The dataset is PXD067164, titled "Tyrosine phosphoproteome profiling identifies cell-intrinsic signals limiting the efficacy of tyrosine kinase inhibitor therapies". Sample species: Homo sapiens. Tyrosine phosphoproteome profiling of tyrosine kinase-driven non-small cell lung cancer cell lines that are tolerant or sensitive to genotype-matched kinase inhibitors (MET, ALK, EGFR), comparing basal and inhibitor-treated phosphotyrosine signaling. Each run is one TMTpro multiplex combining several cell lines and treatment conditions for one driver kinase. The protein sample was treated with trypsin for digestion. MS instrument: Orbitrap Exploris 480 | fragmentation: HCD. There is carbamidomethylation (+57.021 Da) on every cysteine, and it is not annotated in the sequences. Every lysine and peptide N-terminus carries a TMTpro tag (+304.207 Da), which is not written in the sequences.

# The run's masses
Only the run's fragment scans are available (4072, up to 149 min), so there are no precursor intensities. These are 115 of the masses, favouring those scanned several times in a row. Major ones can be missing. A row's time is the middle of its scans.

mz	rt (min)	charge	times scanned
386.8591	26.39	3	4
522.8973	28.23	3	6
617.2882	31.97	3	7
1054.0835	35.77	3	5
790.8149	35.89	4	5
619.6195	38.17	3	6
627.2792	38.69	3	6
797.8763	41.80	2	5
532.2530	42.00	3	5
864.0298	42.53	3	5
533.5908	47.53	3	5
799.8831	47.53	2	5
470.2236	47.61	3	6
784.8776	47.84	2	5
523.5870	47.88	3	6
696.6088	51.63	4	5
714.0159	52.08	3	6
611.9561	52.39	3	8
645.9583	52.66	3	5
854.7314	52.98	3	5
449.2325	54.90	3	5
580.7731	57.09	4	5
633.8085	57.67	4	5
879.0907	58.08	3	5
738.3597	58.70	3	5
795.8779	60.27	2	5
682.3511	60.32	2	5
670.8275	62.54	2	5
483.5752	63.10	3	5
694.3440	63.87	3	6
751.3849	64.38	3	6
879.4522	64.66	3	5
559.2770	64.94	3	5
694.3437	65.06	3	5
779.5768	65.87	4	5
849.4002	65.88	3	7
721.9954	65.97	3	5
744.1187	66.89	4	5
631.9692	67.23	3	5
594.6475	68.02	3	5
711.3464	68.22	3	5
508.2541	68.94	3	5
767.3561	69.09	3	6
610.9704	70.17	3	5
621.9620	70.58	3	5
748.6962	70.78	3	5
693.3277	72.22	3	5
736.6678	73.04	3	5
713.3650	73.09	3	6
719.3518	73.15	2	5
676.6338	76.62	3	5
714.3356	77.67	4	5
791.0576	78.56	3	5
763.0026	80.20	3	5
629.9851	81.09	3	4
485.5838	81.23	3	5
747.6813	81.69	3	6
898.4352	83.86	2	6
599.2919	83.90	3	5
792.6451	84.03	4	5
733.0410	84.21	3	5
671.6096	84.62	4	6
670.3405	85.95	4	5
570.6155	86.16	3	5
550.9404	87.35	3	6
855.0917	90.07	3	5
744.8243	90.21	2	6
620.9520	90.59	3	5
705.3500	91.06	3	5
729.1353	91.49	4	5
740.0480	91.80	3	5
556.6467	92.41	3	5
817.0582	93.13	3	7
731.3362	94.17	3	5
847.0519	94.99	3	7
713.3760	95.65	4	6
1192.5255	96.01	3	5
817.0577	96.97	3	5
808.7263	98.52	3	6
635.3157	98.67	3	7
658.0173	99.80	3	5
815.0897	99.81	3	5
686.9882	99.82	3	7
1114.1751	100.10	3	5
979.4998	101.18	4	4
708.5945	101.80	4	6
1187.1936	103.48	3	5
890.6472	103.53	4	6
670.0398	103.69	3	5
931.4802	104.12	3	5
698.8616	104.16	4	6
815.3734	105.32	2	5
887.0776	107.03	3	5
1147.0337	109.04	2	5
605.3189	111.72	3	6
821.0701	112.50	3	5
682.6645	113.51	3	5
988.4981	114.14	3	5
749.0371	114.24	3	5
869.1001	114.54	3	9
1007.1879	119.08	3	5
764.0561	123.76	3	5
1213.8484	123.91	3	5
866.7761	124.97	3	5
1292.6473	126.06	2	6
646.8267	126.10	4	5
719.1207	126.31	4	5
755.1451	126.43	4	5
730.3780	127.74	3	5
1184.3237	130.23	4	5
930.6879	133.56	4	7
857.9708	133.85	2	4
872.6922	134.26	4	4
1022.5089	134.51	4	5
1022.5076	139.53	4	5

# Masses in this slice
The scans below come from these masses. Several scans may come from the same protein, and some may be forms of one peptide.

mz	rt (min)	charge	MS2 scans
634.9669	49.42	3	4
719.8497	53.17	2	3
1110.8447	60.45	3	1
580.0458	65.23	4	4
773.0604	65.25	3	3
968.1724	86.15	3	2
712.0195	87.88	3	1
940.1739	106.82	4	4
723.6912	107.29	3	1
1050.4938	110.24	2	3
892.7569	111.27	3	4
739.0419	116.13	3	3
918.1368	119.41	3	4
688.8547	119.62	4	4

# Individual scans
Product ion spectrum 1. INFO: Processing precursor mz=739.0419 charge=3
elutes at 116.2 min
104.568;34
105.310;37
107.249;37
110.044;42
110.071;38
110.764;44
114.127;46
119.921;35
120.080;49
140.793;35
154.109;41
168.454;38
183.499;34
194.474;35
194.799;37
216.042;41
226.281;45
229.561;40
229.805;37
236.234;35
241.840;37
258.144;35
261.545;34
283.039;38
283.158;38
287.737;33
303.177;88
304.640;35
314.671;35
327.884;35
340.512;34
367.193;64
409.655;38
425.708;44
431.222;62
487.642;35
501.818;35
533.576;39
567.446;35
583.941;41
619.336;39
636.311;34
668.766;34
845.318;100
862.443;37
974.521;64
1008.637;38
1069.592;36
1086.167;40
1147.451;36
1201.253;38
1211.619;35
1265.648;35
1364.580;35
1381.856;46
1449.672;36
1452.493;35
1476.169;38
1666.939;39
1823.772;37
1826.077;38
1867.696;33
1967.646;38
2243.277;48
Best candidate: GQENQLVALIPY[Phospho]SDQR, fairly confident
Source protein: Transmembrane protein 106B (TMEM106B, Q9NUM4)
Marked peaks: {"y6": 845.32, "y2": 303.18, "b6": 974.52, "Y(ph) immonium": 216.04, "b3": 619.34}

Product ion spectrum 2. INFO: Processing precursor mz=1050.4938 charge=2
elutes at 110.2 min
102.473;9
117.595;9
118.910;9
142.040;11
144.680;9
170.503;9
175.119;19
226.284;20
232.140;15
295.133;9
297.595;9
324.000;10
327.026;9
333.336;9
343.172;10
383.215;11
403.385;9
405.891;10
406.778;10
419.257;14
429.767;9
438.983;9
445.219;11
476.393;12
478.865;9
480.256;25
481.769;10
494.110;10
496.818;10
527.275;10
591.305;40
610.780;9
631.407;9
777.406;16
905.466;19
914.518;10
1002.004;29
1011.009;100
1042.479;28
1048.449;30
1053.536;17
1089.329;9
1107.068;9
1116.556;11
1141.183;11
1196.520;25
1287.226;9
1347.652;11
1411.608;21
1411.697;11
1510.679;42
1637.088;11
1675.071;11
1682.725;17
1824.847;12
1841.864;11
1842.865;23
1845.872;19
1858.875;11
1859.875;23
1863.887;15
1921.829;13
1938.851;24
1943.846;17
Best candidate: NGDVSQFPY[Phospho]VEFTGR, confident
Source protein: Transmembrane protein 106B (TMEM106B, Q9NUM4)
Marked peaks: {"b3": 591.31, "y8": 1048.45, "y4": 480.26, "y1": 175.12, "b6": 905.47, "b5": 777.41, "y2": 232.14, "b1": 419.26}

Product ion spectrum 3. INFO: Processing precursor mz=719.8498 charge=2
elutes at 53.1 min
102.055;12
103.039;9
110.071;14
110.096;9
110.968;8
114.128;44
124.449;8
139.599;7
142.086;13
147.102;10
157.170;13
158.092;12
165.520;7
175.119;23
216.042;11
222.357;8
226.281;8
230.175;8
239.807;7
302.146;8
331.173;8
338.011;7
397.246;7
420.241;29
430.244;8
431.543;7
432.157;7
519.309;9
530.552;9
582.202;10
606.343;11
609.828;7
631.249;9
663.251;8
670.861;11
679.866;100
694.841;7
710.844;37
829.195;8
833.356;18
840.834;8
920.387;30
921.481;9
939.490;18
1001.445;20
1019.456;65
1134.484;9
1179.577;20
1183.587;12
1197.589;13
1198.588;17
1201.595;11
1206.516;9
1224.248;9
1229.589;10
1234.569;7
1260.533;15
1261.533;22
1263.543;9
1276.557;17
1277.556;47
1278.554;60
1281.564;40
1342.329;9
Best candidate: DVSLGTY[Phospho]GSR, confident
Source protein: 182 kDa tankyrase-1-binding protein (TNKS1BP1, Q9C0C2)
Marked peaks: {"y9": 1019.46, "precursor-H2O^2+": 710.84, "y8": 920.39, "b1": 420.24, "y1": 175.12, "y9-H2O": 1001.45, "y7": 833.36, "y1-NH3": 158.09, "precursor-H3PO4^2+": 670.86, "Y(ph) immonium": 216.04, "b3": 606.34, "b2": 519.31, "y3-NH3": 302.15, "y5": 663.25}

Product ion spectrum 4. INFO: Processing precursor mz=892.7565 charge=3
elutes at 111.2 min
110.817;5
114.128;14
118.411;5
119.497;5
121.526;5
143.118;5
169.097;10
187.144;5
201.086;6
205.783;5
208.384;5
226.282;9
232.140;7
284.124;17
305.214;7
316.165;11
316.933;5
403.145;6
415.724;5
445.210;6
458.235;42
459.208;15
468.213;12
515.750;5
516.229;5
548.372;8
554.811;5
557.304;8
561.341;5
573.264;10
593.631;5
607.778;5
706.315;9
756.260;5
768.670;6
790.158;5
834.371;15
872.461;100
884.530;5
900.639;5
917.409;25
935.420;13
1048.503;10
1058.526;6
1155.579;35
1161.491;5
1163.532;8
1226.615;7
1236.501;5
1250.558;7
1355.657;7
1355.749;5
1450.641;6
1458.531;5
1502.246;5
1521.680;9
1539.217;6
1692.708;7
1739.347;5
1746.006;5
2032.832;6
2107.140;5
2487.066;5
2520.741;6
Best candidate: SAY[Phospho]QTIDSAEAPADPFAVPEGR, confident
Source protein: Type-1 angiotensin II receptor-associated protein (AGTRAP, Q6RW13)
Marked peaks: {"y8": 872.46, "y4": 458.24, "y11": 1155.58, "b5-H2O": 917.41, "internal PAD": 284.12, "b4": 834.37, "b5": 935.42, "internal PFA": 316.17, "internal AP": 169.10, "b6": 1048.50, "b3": 706.32, "b11": 1521.68, "y5": 557.30, "b7": 1163.53, "y2": 232.14, "y12": 1226.62, "y13": 1355.66, "cleaved tag": 305.21, "b8": 1250.56, "internal AE": 201.09, "b10": 1450.64, "internal DSAE": 403.15, "y10": 1058.53}

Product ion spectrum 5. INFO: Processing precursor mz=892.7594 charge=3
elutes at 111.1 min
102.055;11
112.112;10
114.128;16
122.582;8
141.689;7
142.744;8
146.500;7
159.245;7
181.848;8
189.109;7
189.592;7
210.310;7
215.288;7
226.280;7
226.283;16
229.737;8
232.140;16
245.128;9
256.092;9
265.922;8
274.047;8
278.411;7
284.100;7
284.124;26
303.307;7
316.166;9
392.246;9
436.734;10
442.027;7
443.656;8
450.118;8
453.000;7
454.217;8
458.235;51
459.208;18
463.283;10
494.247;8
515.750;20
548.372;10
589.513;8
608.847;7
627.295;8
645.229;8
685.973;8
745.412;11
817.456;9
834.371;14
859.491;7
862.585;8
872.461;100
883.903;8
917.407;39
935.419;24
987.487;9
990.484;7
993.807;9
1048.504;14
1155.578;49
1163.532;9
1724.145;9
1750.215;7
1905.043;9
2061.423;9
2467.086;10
The same precursor as scan 4 and at about the same time. Recurring here: that scan's b4, b5, b6, b7, y2, y4, y8 and y11.
Best candidate: SAY[Phospho]QTIDSAEAPADPFAVPEGR, confident
Source protein: Type-1 angiotensin II receptor-associated protein (AGTRAP, Q6RW13)
Marked peaks: {"y8": 872.46, "y4": 458.24, "y11": 1155.58, "b5-H2O": 917.41, "internal PAD": 284.12, "b5": 935.42, "y2": 232.14, "b4": 834.37, "b6": 1048.50, "E immonium": 102.06, "y8^2+": 436.73, "b2": 463.28, "b1": 392.25, "internal PF": 245.13, "internal PFA": 316.17, "b7": 1163.53, "y9": 987.49, "y9^2+": 494.25}

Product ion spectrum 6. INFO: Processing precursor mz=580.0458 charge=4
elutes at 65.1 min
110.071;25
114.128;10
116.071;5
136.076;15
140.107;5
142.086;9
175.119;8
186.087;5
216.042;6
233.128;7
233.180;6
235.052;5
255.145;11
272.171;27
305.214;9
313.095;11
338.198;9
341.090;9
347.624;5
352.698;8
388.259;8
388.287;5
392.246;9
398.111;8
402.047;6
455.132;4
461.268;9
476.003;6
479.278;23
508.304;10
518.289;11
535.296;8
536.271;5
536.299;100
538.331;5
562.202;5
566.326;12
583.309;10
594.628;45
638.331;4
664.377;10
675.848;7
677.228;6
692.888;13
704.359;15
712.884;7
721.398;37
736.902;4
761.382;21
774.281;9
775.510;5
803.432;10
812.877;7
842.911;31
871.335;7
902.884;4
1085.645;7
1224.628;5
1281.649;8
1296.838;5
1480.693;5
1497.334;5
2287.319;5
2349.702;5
Best candidate: SSGPYGGGGQY[Phospho]FAKPR, fairly confident / SSGPY[Phospho]GGGGQYFAKPR, doubtful
Same sequence; the site is what is uncertain.
Source protein: Heterogeneous nuclear ribonucleoprotein A1 (HNRNPA1, P09651)
Marked peaks (best match): {"b3": 536.30, "y13^3+": 594.63, "y12^2+": 842.91, "y2": 272.17, "b2": 479.28, "y11^2+": 761.38, "y9^2+": 704.36, "Y immonium": 136.08, "y2-NH3": 255.15, "b3-H2O": 518.29, "y6^2+": 583.31, "a3": 508.30, "cleaved tag": 305.21, "b2-H2O": 461.27, "b1": 392.25, "y1": 175.12, "y4^2+": 388.26, "y8^2+": 675.85, "Y(ph) immonium": 216.04, "y4": 775.51, "internal GQ": 186.09}

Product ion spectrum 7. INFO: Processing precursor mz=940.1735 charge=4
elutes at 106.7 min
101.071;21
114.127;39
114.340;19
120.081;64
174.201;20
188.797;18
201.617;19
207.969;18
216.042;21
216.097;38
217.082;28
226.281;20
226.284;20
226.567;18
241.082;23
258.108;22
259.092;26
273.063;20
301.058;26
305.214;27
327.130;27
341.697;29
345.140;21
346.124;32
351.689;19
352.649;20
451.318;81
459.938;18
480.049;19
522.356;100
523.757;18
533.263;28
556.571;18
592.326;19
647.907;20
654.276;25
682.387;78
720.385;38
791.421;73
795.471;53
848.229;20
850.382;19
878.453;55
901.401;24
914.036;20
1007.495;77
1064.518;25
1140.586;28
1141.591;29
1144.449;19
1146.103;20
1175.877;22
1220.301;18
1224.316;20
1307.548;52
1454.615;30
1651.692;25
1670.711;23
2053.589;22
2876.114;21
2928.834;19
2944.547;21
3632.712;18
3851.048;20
Best candidate: EGTQASEGY[Phospho]FSQSQEEEFAQSEELCAK, confident
Source protein: Drebrin (DBN1, Q16643)
Marked peaks: {"y2": 522.36, "y1": 451.32, "y3": 682.39, "b7": 1007.50, "b5": 791.42, "F immonium": 120.08, "b6": 878.45, "y4": 795.47, "b9": 1307.55, "internal SQ": 216.10, "b4": 720.39, "internal SEE": 346.12, "b10": 1454.62, "y7 isotope": 1141.59, "y3^2+": 341.70, "y7": 1140.59, "internal SE": 217.08, "cleaved tag": 305.21, "internal SQE-H2O": 327.13, "internal EE": 259.09, "internal GY[Phospho]": 301.06, "b12-H2O": 1651.69, "b8": 1064.52, "internal EE-H2O": 241.08, "internal QE": 258.11, "Q immonium": 101.07, "Y(ph) immonium": 216.04, "internal SQE": 345.14, "internal GY[Phospho]-CO": 273.06, "b3": 592.33}

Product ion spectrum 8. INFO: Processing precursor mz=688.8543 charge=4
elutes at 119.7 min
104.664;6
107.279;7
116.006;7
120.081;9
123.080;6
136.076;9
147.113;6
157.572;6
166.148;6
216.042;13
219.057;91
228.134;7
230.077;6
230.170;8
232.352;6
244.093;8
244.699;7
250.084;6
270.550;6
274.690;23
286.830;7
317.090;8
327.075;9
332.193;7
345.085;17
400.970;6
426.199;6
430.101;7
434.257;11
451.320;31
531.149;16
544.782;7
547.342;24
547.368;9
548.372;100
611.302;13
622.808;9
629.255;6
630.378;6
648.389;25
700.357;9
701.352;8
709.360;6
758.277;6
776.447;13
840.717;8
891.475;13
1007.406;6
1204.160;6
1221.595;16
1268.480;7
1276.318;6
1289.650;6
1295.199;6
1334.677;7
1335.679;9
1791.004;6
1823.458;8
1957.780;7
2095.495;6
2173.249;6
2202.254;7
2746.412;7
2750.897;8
Best candidate: EITQDTNDITY[Phospho]ADLNLPK, leaning / EITQDTNDIT[Phospho]YADLNLPK, doubtful
Same sequence; the site is what is uncertain.
Source protein: Tyrosine-protein phosphatase non-receptor type substrate 1 (SIRPA, P78324)
Marked peaks (best match): {"y2": 548.37, "y1": 451.32, "b3": 648.39, "b2": 547.34, "y2^2+": 274.69, "b8": 1221.60, "internal TY[Phospho]AD": 531.15, "b5": 891.48, "Y(ph) immonium": 216.04, "b4": 776.45, "b1": 434.26, "b9 isotope": 1335.68, "Y immonium": 136.08, "y9-NH3^2+": 701.35, "b9": 1334.68, "internal Y[Phospho]AD": 430.10, "b3-H2O": 630.38}

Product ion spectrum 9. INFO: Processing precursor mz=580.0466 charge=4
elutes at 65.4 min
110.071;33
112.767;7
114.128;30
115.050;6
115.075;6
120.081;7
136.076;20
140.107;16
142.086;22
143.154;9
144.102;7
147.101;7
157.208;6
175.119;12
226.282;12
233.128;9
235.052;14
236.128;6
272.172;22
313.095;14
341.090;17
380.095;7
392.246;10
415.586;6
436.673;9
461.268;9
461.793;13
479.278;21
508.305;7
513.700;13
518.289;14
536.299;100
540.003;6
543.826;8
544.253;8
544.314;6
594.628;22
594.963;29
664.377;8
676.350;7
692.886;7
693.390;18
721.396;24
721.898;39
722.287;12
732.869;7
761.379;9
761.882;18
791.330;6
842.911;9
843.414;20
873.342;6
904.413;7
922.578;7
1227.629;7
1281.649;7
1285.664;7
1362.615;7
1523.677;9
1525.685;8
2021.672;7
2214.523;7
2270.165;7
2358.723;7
The same precursor as scan 6 and at about the same time. A modification may sit on another residue here, which would move the fragments between the two sites. The peaks in common include that scan's b1, b2, b3, y1, y2, y12^2+ and y13^3+.
Best candidate: SSGPY[Phospho]GGGGQYFAKPR, leaning / SSGPYGGGGQY[Phospho]FAKPR, doubtful
Same sequence; the site is what is uncertain.
Source protein: Heterogeneous nuclear ribonucleoprotein A1 (HNRNPA1, P09651)
Marked peaks (best match): {"b3": 536.30, "y11^2+ isotope": 721.90, "y13^3+ isotope": 594.96, "y11^2+": 721.40, "y13^3+": 594.63, "y2": 272.17, "b2": 479.28, "Y immonium": 136.08, "b3-H2O": 518.29, "y5^2+": 461.79, "y1": 175.12, "b1": 392.25, "b2-H2O": 461.27, "y12^2+": 842.91, "y9^2+": 664.38, "y5": 922.58, "F immonium": 120.08, "a3": 508.31, "y10^2+": 692.89}

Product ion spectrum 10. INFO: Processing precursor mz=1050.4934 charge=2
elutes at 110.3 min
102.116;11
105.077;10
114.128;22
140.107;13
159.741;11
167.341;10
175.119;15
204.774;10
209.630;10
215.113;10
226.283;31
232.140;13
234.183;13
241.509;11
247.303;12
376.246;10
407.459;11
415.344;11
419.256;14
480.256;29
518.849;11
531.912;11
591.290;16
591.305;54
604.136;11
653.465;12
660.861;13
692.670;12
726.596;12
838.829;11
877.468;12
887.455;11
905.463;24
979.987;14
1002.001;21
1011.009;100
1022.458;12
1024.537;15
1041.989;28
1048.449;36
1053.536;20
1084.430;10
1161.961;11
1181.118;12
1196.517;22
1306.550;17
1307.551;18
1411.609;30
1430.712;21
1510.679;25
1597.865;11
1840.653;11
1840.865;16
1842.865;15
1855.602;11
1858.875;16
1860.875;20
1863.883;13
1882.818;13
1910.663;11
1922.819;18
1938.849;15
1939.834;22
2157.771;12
Same precursor as scan 2 and at about the same time. Shared peaks include scan 2's b1, b3, b6, y1, y2, y4 and y8.
Best candidate: NGDVSQFPY[Phospho]VEFTGR, confident
Source protein: Transmembrane protein 106B (TMEM106B, Q9NUM4)
Marked peaks: {"b3": 591.31, "y8": 1048.45, "y4": 480.26, "b6": 905.46, "y10-NH3 isotope": 1307.55, "y10-NH3": 1306.55, "y5-H2O": 591.29, "y1": 175.12, "b1": 419.26, "y2": 232.14, "a6": 877.47, "b6-H2O": 887.46, "y2-NH3": 215.11}

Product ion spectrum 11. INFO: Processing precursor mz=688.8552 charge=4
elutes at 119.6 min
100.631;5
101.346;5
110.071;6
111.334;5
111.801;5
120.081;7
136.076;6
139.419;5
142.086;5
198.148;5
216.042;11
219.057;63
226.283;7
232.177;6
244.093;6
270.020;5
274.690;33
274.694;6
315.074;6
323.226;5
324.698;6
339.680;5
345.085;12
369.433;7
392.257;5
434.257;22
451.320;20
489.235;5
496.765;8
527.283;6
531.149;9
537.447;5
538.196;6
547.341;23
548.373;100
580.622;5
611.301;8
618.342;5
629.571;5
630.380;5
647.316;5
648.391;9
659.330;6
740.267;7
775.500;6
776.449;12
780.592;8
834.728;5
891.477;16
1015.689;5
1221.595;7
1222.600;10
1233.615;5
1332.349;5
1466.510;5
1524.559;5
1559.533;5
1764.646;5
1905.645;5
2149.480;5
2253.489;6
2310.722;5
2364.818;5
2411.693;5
Best candidate: EITQDTNDITY[Phospho]ADLNLPK, fairly confident / EITQDTNDIT[Phospho]YADLNLPK, doubtful
Same sequence; the site is what is uncertain.
Source protein: Tyrosine-protein phosphatase non-receptor type substrate 1 (SIRPA, P78324)
Marked peaks (best match): {"y2": 548.37, "y2^2+": 274.69, "b2": 547.34, "b1": 434.26, "y1": 451.32, "b5": 891.48, "internal TY[Phospho]": 345.09, "b4": 776.45, "Y(ph) immonium": 216.04, "b8 isotope": 1222.60, "b3": 648.39, "internal TY[Phospho]AD": 531.15, "b8": 1221.60, "internal QD": 244.09, "y4": 775.50, "Y immonium": 136.08, "internal Y[Phospho]A": 315.07, "b3-H2O": 630.38}

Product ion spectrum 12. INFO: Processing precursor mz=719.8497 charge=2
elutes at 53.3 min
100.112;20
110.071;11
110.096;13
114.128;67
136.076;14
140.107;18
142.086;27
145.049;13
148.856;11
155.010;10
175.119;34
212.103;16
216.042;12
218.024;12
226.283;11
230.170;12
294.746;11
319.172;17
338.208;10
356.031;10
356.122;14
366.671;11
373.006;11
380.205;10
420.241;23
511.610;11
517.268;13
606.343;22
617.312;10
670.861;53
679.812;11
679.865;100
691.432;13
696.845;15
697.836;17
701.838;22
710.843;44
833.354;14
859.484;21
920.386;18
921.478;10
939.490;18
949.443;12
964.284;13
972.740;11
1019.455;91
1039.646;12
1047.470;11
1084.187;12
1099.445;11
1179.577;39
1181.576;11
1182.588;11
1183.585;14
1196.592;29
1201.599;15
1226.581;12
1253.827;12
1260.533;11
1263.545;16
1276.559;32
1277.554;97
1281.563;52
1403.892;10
Same precursor as scan 3 and at about the same time. Shared peaks include that scan's b1, b3, y1, y7, y8 and y9.
Best candidate: DVSLGTY[Phospho]GSR, fairly confident / DVSLGT[Phospho]YGSR, doubtful
Same sequence; the site is what is uncertain.
Source protein: 182 kDa tankyrase-1-binding protein (TNKS1BP1, Q9C0C2)
Marked peaks (best match): {"y9": 1019.46, "precursor-H3PO4^2+": 670.86, "precursor-H2O^2+": 710.84, "y1": 175.12, "b1": 420.24, "b3": 606.34, "b6-H2O": 859.48, "y8": 920.39, "y3": 319.17, "y7": 833.35, "Y immonium": 136.08, "Y(ph) immonium": 216.04}

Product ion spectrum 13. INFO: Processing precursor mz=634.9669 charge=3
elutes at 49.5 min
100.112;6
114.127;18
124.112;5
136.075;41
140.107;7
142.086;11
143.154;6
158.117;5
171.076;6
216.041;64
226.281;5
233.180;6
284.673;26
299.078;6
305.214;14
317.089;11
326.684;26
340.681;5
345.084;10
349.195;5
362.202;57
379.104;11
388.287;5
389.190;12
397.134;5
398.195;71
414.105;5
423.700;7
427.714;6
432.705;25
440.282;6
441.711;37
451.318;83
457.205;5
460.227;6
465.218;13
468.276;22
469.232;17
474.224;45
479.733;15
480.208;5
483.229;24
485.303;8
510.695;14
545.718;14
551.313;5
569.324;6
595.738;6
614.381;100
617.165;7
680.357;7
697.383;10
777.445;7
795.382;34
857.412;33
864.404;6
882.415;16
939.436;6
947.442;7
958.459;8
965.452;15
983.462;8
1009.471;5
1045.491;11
Best candidate: RHT[Phospho]GEM[Oxidation]PY[Phospho]K, fairly confident
Source protein: Zinc finger protein 836 (ZNF836, Q6ZNA1) (or a close relative)
Marked peaks: {"y1": 451.32, "Y(ph) immonium": 216.04, "b5-H2O^2+": 474.22, "Y immonium": 136.08, "b5^2+": 483.23, "b5": 965.45, "cleaved tag": 305.21, "b5-H2O": 947.44}

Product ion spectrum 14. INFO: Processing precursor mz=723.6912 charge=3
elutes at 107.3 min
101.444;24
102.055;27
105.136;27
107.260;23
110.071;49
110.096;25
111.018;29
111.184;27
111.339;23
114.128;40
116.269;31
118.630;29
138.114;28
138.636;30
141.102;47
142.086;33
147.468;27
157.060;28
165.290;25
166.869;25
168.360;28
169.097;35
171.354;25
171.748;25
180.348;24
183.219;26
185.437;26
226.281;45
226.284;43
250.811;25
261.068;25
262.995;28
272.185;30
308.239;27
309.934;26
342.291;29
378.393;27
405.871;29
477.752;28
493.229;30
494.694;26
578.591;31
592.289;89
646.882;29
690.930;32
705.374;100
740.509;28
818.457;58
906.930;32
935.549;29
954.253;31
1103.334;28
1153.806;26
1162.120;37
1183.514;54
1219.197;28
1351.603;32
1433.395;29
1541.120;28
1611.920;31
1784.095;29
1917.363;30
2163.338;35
Best candidate: GDDLLPAGTEDY[Phospho]IHIR, fairly confident
Source protein: Eukaryotic translation initiation factor 1b (EIF1B, O60739) (or a close relative)
Marked peaks: {"b4": 705.37, "b3": 592.29, "b5": 818.46, "y9": 1183.51, "H immonium": 110.07, "y11": 1351.60, "E immonium": 102.06}

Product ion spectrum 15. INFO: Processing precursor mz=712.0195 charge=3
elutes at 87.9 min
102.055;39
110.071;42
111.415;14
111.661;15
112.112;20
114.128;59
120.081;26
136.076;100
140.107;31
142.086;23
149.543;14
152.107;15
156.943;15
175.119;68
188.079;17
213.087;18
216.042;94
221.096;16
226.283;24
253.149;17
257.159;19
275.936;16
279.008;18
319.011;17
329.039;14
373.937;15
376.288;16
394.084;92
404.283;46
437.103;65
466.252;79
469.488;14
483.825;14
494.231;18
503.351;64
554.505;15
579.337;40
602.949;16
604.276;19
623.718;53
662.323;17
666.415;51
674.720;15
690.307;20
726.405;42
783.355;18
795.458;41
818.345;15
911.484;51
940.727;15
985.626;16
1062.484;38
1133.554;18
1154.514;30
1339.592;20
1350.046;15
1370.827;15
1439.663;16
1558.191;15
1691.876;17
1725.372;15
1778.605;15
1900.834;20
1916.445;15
Best candidate: VVYENAY[Phospho]GQFIGPHR, confident
Source protein: Thioredoxin reductase 1, cytoplasmic (TXNRD1, Q16881)
Marked peaks: {"Y immonium": 136.08, "Y(ph) immonium": 216.04, "y4": 466.25, "y1": 175.12, "b2": 503.35, "y8": 911.48, "b3": 666.42, "b1": 404.28, "y6": 726.41, "H immonium": 110.07, "b4": 795.46, "y5": 579.34, "E immonium": 102.06, "y9": 1154.51, "F immonium": 120.08, "y11": 1339.59, "a1": 376.29}

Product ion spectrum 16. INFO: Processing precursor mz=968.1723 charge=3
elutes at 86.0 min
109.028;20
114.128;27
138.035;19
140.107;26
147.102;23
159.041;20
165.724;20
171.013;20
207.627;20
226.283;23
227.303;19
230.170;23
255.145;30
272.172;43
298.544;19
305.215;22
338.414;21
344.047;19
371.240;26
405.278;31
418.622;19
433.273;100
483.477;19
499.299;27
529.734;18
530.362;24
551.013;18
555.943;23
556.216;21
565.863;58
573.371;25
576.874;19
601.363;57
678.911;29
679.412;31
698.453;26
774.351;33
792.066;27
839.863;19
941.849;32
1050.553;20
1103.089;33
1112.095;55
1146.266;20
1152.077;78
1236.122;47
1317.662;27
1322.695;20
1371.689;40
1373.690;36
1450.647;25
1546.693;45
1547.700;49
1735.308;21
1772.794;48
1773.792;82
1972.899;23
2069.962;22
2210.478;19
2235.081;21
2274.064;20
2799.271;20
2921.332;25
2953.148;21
Best candidate: QPAPKPEPSFSEY[Phospho]ASVQVPR, fairly confident
Source protein: Tyrosine-protein phosphatase non-receptor type substrate 1 (SIRPA, P78324)
Marked peaks: {"b1": 433.27, "y15 isotope": 1773.79, "b5^2+": 565.86, "b3": 601.36, "y13 isotope": 1547.70, "y15": 1772.79, "y13": 1546.69, "y2": 272.17, "b7^2+ isotope": 679.41, "a1": 405.28, "y2-NH3": 255.15, "b7^2+": 678.91, "y4": 499.30, "y3": 371.24, "internal PAPK": 698.45, "a3": 573.37, "cleaved tag": 305.22}

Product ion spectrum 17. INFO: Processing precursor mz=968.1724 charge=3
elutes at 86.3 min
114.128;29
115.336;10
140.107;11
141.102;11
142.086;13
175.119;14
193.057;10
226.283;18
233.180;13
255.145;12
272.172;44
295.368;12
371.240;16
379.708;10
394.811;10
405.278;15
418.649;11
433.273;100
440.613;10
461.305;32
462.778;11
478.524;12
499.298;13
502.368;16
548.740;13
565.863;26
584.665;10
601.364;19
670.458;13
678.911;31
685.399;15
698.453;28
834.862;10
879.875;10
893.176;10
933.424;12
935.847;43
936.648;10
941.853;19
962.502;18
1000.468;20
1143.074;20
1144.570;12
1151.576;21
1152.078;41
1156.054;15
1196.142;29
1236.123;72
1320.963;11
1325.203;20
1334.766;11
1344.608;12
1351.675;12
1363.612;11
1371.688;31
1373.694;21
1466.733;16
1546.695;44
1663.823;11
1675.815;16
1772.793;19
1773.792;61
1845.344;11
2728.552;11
The same precursor as scan 16 and at about the same time. Shared peaks include that scan's b3, b5^2+, b7^2+, y2, y3, y4, y13 and y15.
Best candidate: QPAPKPEPSFSEY[Phospho]ASVQVPR, fairly confident
Source protein: Tyrosine-protein phosphatase non-receptor type substrate 1 (SIRPA, P78324)
Marked peaks: {"b1": 433.27, "y13": 1546.70, "y2": 272.17, "y17^2+ isotope": 1152.08, "b7^2+": 678.91, "internal PAPK": 698.45, "b5^2+": 565.86, "y17^2+": 1151.58, "y15": 1772.79, "b3": 601.36, "precursor-NH3^3+": 962.50, "y3": 371.24, "y6": 685.40, "a1": 405.28, "y1": 175.12, "y4": 499.30, "b15-NH3^2+": 1144.57, "y2-NH3": 255.15, "y11-H2O": 1344.61}

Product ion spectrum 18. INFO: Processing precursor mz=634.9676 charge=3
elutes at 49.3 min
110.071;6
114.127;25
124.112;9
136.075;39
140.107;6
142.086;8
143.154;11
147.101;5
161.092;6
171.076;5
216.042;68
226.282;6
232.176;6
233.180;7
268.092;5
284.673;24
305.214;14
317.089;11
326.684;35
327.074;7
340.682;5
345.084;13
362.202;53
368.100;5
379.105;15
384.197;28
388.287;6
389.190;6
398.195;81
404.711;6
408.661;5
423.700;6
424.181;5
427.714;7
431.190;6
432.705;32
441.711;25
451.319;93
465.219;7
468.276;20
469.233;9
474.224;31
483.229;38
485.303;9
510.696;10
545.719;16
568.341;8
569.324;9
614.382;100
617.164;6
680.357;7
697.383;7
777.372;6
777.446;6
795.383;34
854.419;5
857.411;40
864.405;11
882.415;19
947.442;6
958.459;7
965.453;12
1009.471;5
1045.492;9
Same precursor as scan 13 and at about the same time. Shared peaks include that scan's b5, b5^2+ and y1.
Best candidate: RHT[Phospho]GEM[Oxidation]PY[Phospho]K, leaning
Source protein: Zinc finger protein 836 (ZNF836, Q6ZNA1) (or a close relative), if the peptide is right
Marked peaks: {"y1": 451.32, "Y(ph) immonium": 216.04, "Y immonium": 136.08, "b5^2+": 483.23, "b5-H2O^2+": 474.22, "cleaved tag": 305.21, "b5": 965.45, "b5-H2O": 947.44, "H immonium": 110.07}

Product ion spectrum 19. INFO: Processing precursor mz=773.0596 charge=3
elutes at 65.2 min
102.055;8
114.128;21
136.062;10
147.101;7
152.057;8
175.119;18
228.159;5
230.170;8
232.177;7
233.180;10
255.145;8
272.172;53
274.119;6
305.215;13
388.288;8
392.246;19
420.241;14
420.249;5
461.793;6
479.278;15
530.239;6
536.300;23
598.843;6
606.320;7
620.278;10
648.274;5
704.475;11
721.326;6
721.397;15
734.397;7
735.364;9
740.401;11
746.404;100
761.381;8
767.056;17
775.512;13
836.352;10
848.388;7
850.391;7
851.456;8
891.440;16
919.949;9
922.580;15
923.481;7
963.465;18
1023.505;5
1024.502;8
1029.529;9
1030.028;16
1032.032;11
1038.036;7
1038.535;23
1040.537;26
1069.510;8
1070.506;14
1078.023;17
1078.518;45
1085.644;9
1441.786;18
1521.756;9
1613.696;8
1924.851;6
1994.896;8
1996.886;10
The same neutral mass as scan 6, at another charge and at about the same time. A modification may sit on another residue here, which would move the fragments between the two sites. Shared peaks include that scan's b1, b2, b3, y1, y2 and y4.
Best candidate: SSGPY[Phospho]GGGGQYFAKPR, leaning / SSGPYGGGGQY[Phospho]FAKPR, doubtful
Same sequence; the site is what is uncertain.
Source protein: Heterogeneous nuclear ribonucleoprotein A1 (HNRNPA1, P09651)
Marked peaks (best match): {"y2": 272.17, "b3": 536.30, "b1": 392.25, "y15^2+": 963.47, "y1": 175.12, "y11": 1441.79, "precursor-H2O^3+": 767.06, "y13^2+": 891.44, "y5": 922.58, "y11^2+": 721.40, "b2": 479.28, "cleaved tag": 305.22, "y4": 775.51, "y3": 704.48, "precursor-H3PO4^3+": 740.40, "y6": 1085.64, "y14^2+": 919.95, "b13": 1613.70, "y2-NH3": 255.15, "y7-NH3^2+": 598.84, "y5^2+": 461.79, "b14^2+": 1023.51}

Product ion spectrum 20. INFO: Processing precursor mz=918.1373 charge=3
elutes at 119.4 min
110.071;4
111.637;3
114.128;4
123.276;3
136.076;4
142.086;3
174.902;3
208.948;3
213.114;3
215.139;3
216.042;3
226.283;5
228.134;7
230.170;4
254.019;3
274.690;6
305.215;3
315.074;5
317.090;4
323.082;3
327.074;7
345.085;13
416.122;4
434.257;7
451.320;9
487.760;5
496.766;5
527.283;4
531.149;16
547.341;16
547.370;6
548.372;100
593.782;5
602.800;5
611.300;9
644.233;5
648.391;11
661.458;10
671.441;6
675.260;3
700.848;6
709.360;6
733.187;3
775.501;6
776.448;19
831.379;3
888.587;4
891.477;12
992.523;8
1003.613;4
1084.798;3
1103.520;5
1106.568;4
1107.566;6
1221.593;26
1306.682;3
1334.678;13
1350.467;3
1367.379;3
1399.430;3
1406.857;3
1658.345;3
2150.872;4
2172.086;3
Same neutral mass as scan 11, in a different charge state and at about the same time. The peaks in common include scan 11's b3, b4, b5, b8, y1, y2, y2^2+ and y4.
Best candidate: EITQDTNDITY[Phospho]ADLNLPK, leaning / EITQDTNDIT[Phospho]YADLNLPK, doubtful
Same sequence; the site is what is uncertain.
Source protein: Tyrosine-protein phosphatase non-receptor type substrate 1 (SIRPA, P78324)
Marked peaks (best match): {"y2": 548.37, "b8": 1221.59, "b4": 776.45, "b2": 547.34, "internal TY[Phospho]AD": 531.15, "internal TY[Phospho]": 345.09, "b9": 1334.68, "b5": 891.48, "b3": 648.39, "y3": 661.46, "y1": 451.32, "b6": 992.52, "internal TY[Phospho]-H2O": 327.07, "b1": 434.26, "internal LN": 228.13, "y2^2+": 274.69, "y4": 775.50, "b7 isotope": 1107.57, "internal Y[Phospho]A": 315.07, "internal TY[Phospho]A": 416.12, "y5": 888.59, "y6": 1003.61, "b7": 1106.57, "internal TY[Phospho]-CO": 317.09, "Y immonium": 136.08, "cleaved tag": 305.22, "internal IT": 215.14, "Y(ph) immonium": 216.04, "a9": 1306.68}

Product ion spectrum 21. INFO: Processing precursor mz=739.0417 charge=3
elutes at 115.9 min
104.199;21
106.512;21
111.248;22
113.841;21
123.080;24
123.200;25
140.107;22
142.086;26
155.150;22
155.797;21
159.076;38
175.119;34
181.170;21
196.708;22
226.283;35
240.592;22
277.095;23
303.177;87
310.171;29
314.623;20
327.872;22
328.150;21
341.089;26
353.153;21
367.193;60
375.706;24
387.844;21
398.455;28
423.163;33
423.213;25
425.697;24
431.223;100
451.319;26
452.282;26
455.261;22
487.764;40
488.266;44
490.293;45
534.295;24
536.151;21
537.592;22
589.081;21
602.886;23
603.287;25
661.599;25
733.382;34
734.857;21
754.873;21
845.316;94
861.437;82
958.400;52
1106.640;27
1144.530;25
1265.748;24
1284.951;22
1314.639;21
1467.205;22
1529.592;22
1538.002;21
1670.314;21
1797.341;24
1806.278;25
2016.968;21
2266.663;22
Best candidate: GQENQLVALIPY[Phospho]SDQR, fairly confident
Source protein: Transmembrane protein 106B (TMEM106B, Q9NUM4)
Marked peaks: {"y6": 845.32, "y2": 303.18, "b5": 861.44, "y7": 958.40, "b2": 490.29, "b4": 733.38, "y1": 175.12, "y6^2+": 423.16, "internal NQLV": 455.26}

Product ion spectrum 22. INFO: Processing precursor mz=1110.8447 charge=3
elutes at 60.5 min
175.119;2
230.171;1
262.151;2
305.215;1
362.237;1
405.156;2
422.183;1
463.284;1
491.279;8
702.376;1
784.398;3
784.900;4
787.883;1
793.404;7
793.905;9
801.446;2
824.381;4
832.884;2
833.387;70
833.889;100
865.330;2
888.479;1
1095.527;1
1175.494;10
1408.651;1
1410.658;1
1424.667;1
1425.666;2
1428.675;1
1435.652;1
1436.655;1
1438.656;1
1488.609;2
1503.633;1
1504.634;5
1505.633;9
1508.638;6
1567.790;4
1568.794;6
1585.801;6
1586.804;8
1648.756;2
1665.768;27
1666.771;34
Best candidate: CQELCCELEELQHHRQVSEEEQR, doubtful
Marked peaks: {"precursor^2+": 1665.77, "b9-H2O": 1508.64, "y1": 175.12, "y22-H2O^2+": 1424.67, "cleaved tag": 305.22}

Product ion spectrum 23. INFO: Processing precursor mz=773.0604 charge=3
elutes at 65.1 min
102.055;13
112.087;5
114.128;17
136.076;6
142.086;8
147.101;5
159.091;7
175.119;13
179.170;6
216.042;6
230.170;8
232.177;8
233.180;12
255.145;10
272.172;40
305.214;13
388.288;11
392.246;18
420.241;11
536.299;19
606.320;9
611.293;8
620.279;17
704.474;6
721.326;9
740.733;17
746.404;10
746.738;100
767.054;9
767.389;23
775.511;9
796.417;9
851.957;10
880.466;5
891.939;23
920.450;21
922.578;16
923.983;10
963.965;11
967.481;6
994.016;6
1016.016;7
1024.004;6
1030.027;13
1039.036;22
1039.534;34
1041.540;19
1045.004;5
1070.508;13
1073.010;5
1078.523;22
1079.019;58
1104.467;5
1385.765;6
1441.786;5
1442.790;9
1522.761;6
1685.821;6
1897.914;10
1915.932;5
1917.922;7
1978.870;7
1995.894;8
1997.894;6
Same neutral mass as scan 6, at another charge and at about the same time. A modification may sit on another residue here, which would move the fragments between the two sites. Recurring here: scan 6's b1, b3, y1, y2 and y4.
Best candidate: SSGPY[Phospho]GGGGQYFAKPR, tentative / SSGPYGGGGQY[Phospho]FAKPR, tentative
Same sequence; the site is what is uncertain.
Source protein: Heterogeneous nuclear ribonucleoprotein A1 (HNRNPA1, P09651)
Marked peaks (best match): {"y2": 272.17, "precursor-NH3^3+": 767.39, "b3": 536.30, "b1": 392.25, "y5": 922.58, "y1": 175.12, "cleaved tag": 305.21, "y2-NH3": 255.15, "y4": 775.51, "precursor-H2O^3+": 767.05, "Y immonium": 136.08, "Y(ph) immonium": 216.04, "y3": 704.47, "R-NH3 immonium": 112.09, "b9": 1104.47, "y11": 1441.79}

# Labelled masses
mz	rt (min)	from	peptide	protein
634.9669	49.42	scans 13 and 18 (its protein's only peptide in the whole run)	RHT[Phospho]GEM[Oxidation]PY[Phospho]K	ZNF836 (or a close relative) (rests on one peptide)
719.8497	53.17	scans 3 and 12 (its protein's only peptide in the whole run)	DVSLGTY[Phospho]GSR	TNKS1BP1 (rests on one peptide)
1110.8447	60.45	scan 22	CQELCCELEELQHHRQVSEEEQR (only a guess)	-
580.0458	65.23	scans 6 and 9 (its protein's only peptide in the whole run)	SSGPYGGGGQY[Phospho]FAKPR (site uncertain)	HNRNPA1 (rests on one peptide)
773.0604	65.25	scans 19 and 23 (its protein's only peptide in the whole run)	SSGPY[Phospho]GGGGQYFAKPR (site uncertain)	HNRNPA1 (rests on one peptide)
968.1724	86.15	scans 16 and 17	QPAPKPEPSFSEY[Phospho]ASVQVPR	SIRPA
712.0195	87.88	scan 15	VVYENAY[Phospho]GQFIGPHR	TXNRD1
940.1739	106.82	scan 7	EGTQASEGY[Phospho]FSQSQEEEFAQSEELCAK	DBN1
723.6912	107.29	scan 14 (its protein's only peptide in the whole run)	GDDLLPAGTEDY[Phospho]IHIR	EIF1B (or a close relative) (rests on one peptide)
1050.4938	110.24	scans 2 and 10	NGDVSQFPY[Phospho]VEFTGR	TMEM106B
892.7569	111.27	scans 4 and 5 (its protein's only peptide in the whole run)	SAY[Phospho]QTIDSAEAPADPFAVPEGR	AGTRAP (rests on one peptide)
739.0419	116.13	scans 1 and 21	GQENQLVALIPY[Phospho]SDQR	TMEM106B
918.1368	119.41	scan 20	EITQDTNDITY[Phospho]ADLNLPK (site uncertain)	SIRPA
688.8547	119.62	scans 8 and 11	EITQDTNDITY[Phospho]ADLNLPK (site uncertain)	SIRPA

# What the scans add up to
- Scans 1, 2, 10 and 21: 2 peptides of Transmembrane protein 106B (TMEM106B, Q9NUM4). These scans cover residues 42-56 and 73-88 of its 274 residues.
- Scans 8, 11, 16, 17 and 20: 2 peptides of Tyrosine-protein phosphatase non-receptor type substrate 1 (SIRPA, P78324). These scans cover residues 419-436 and 484-503 of its 504 residues.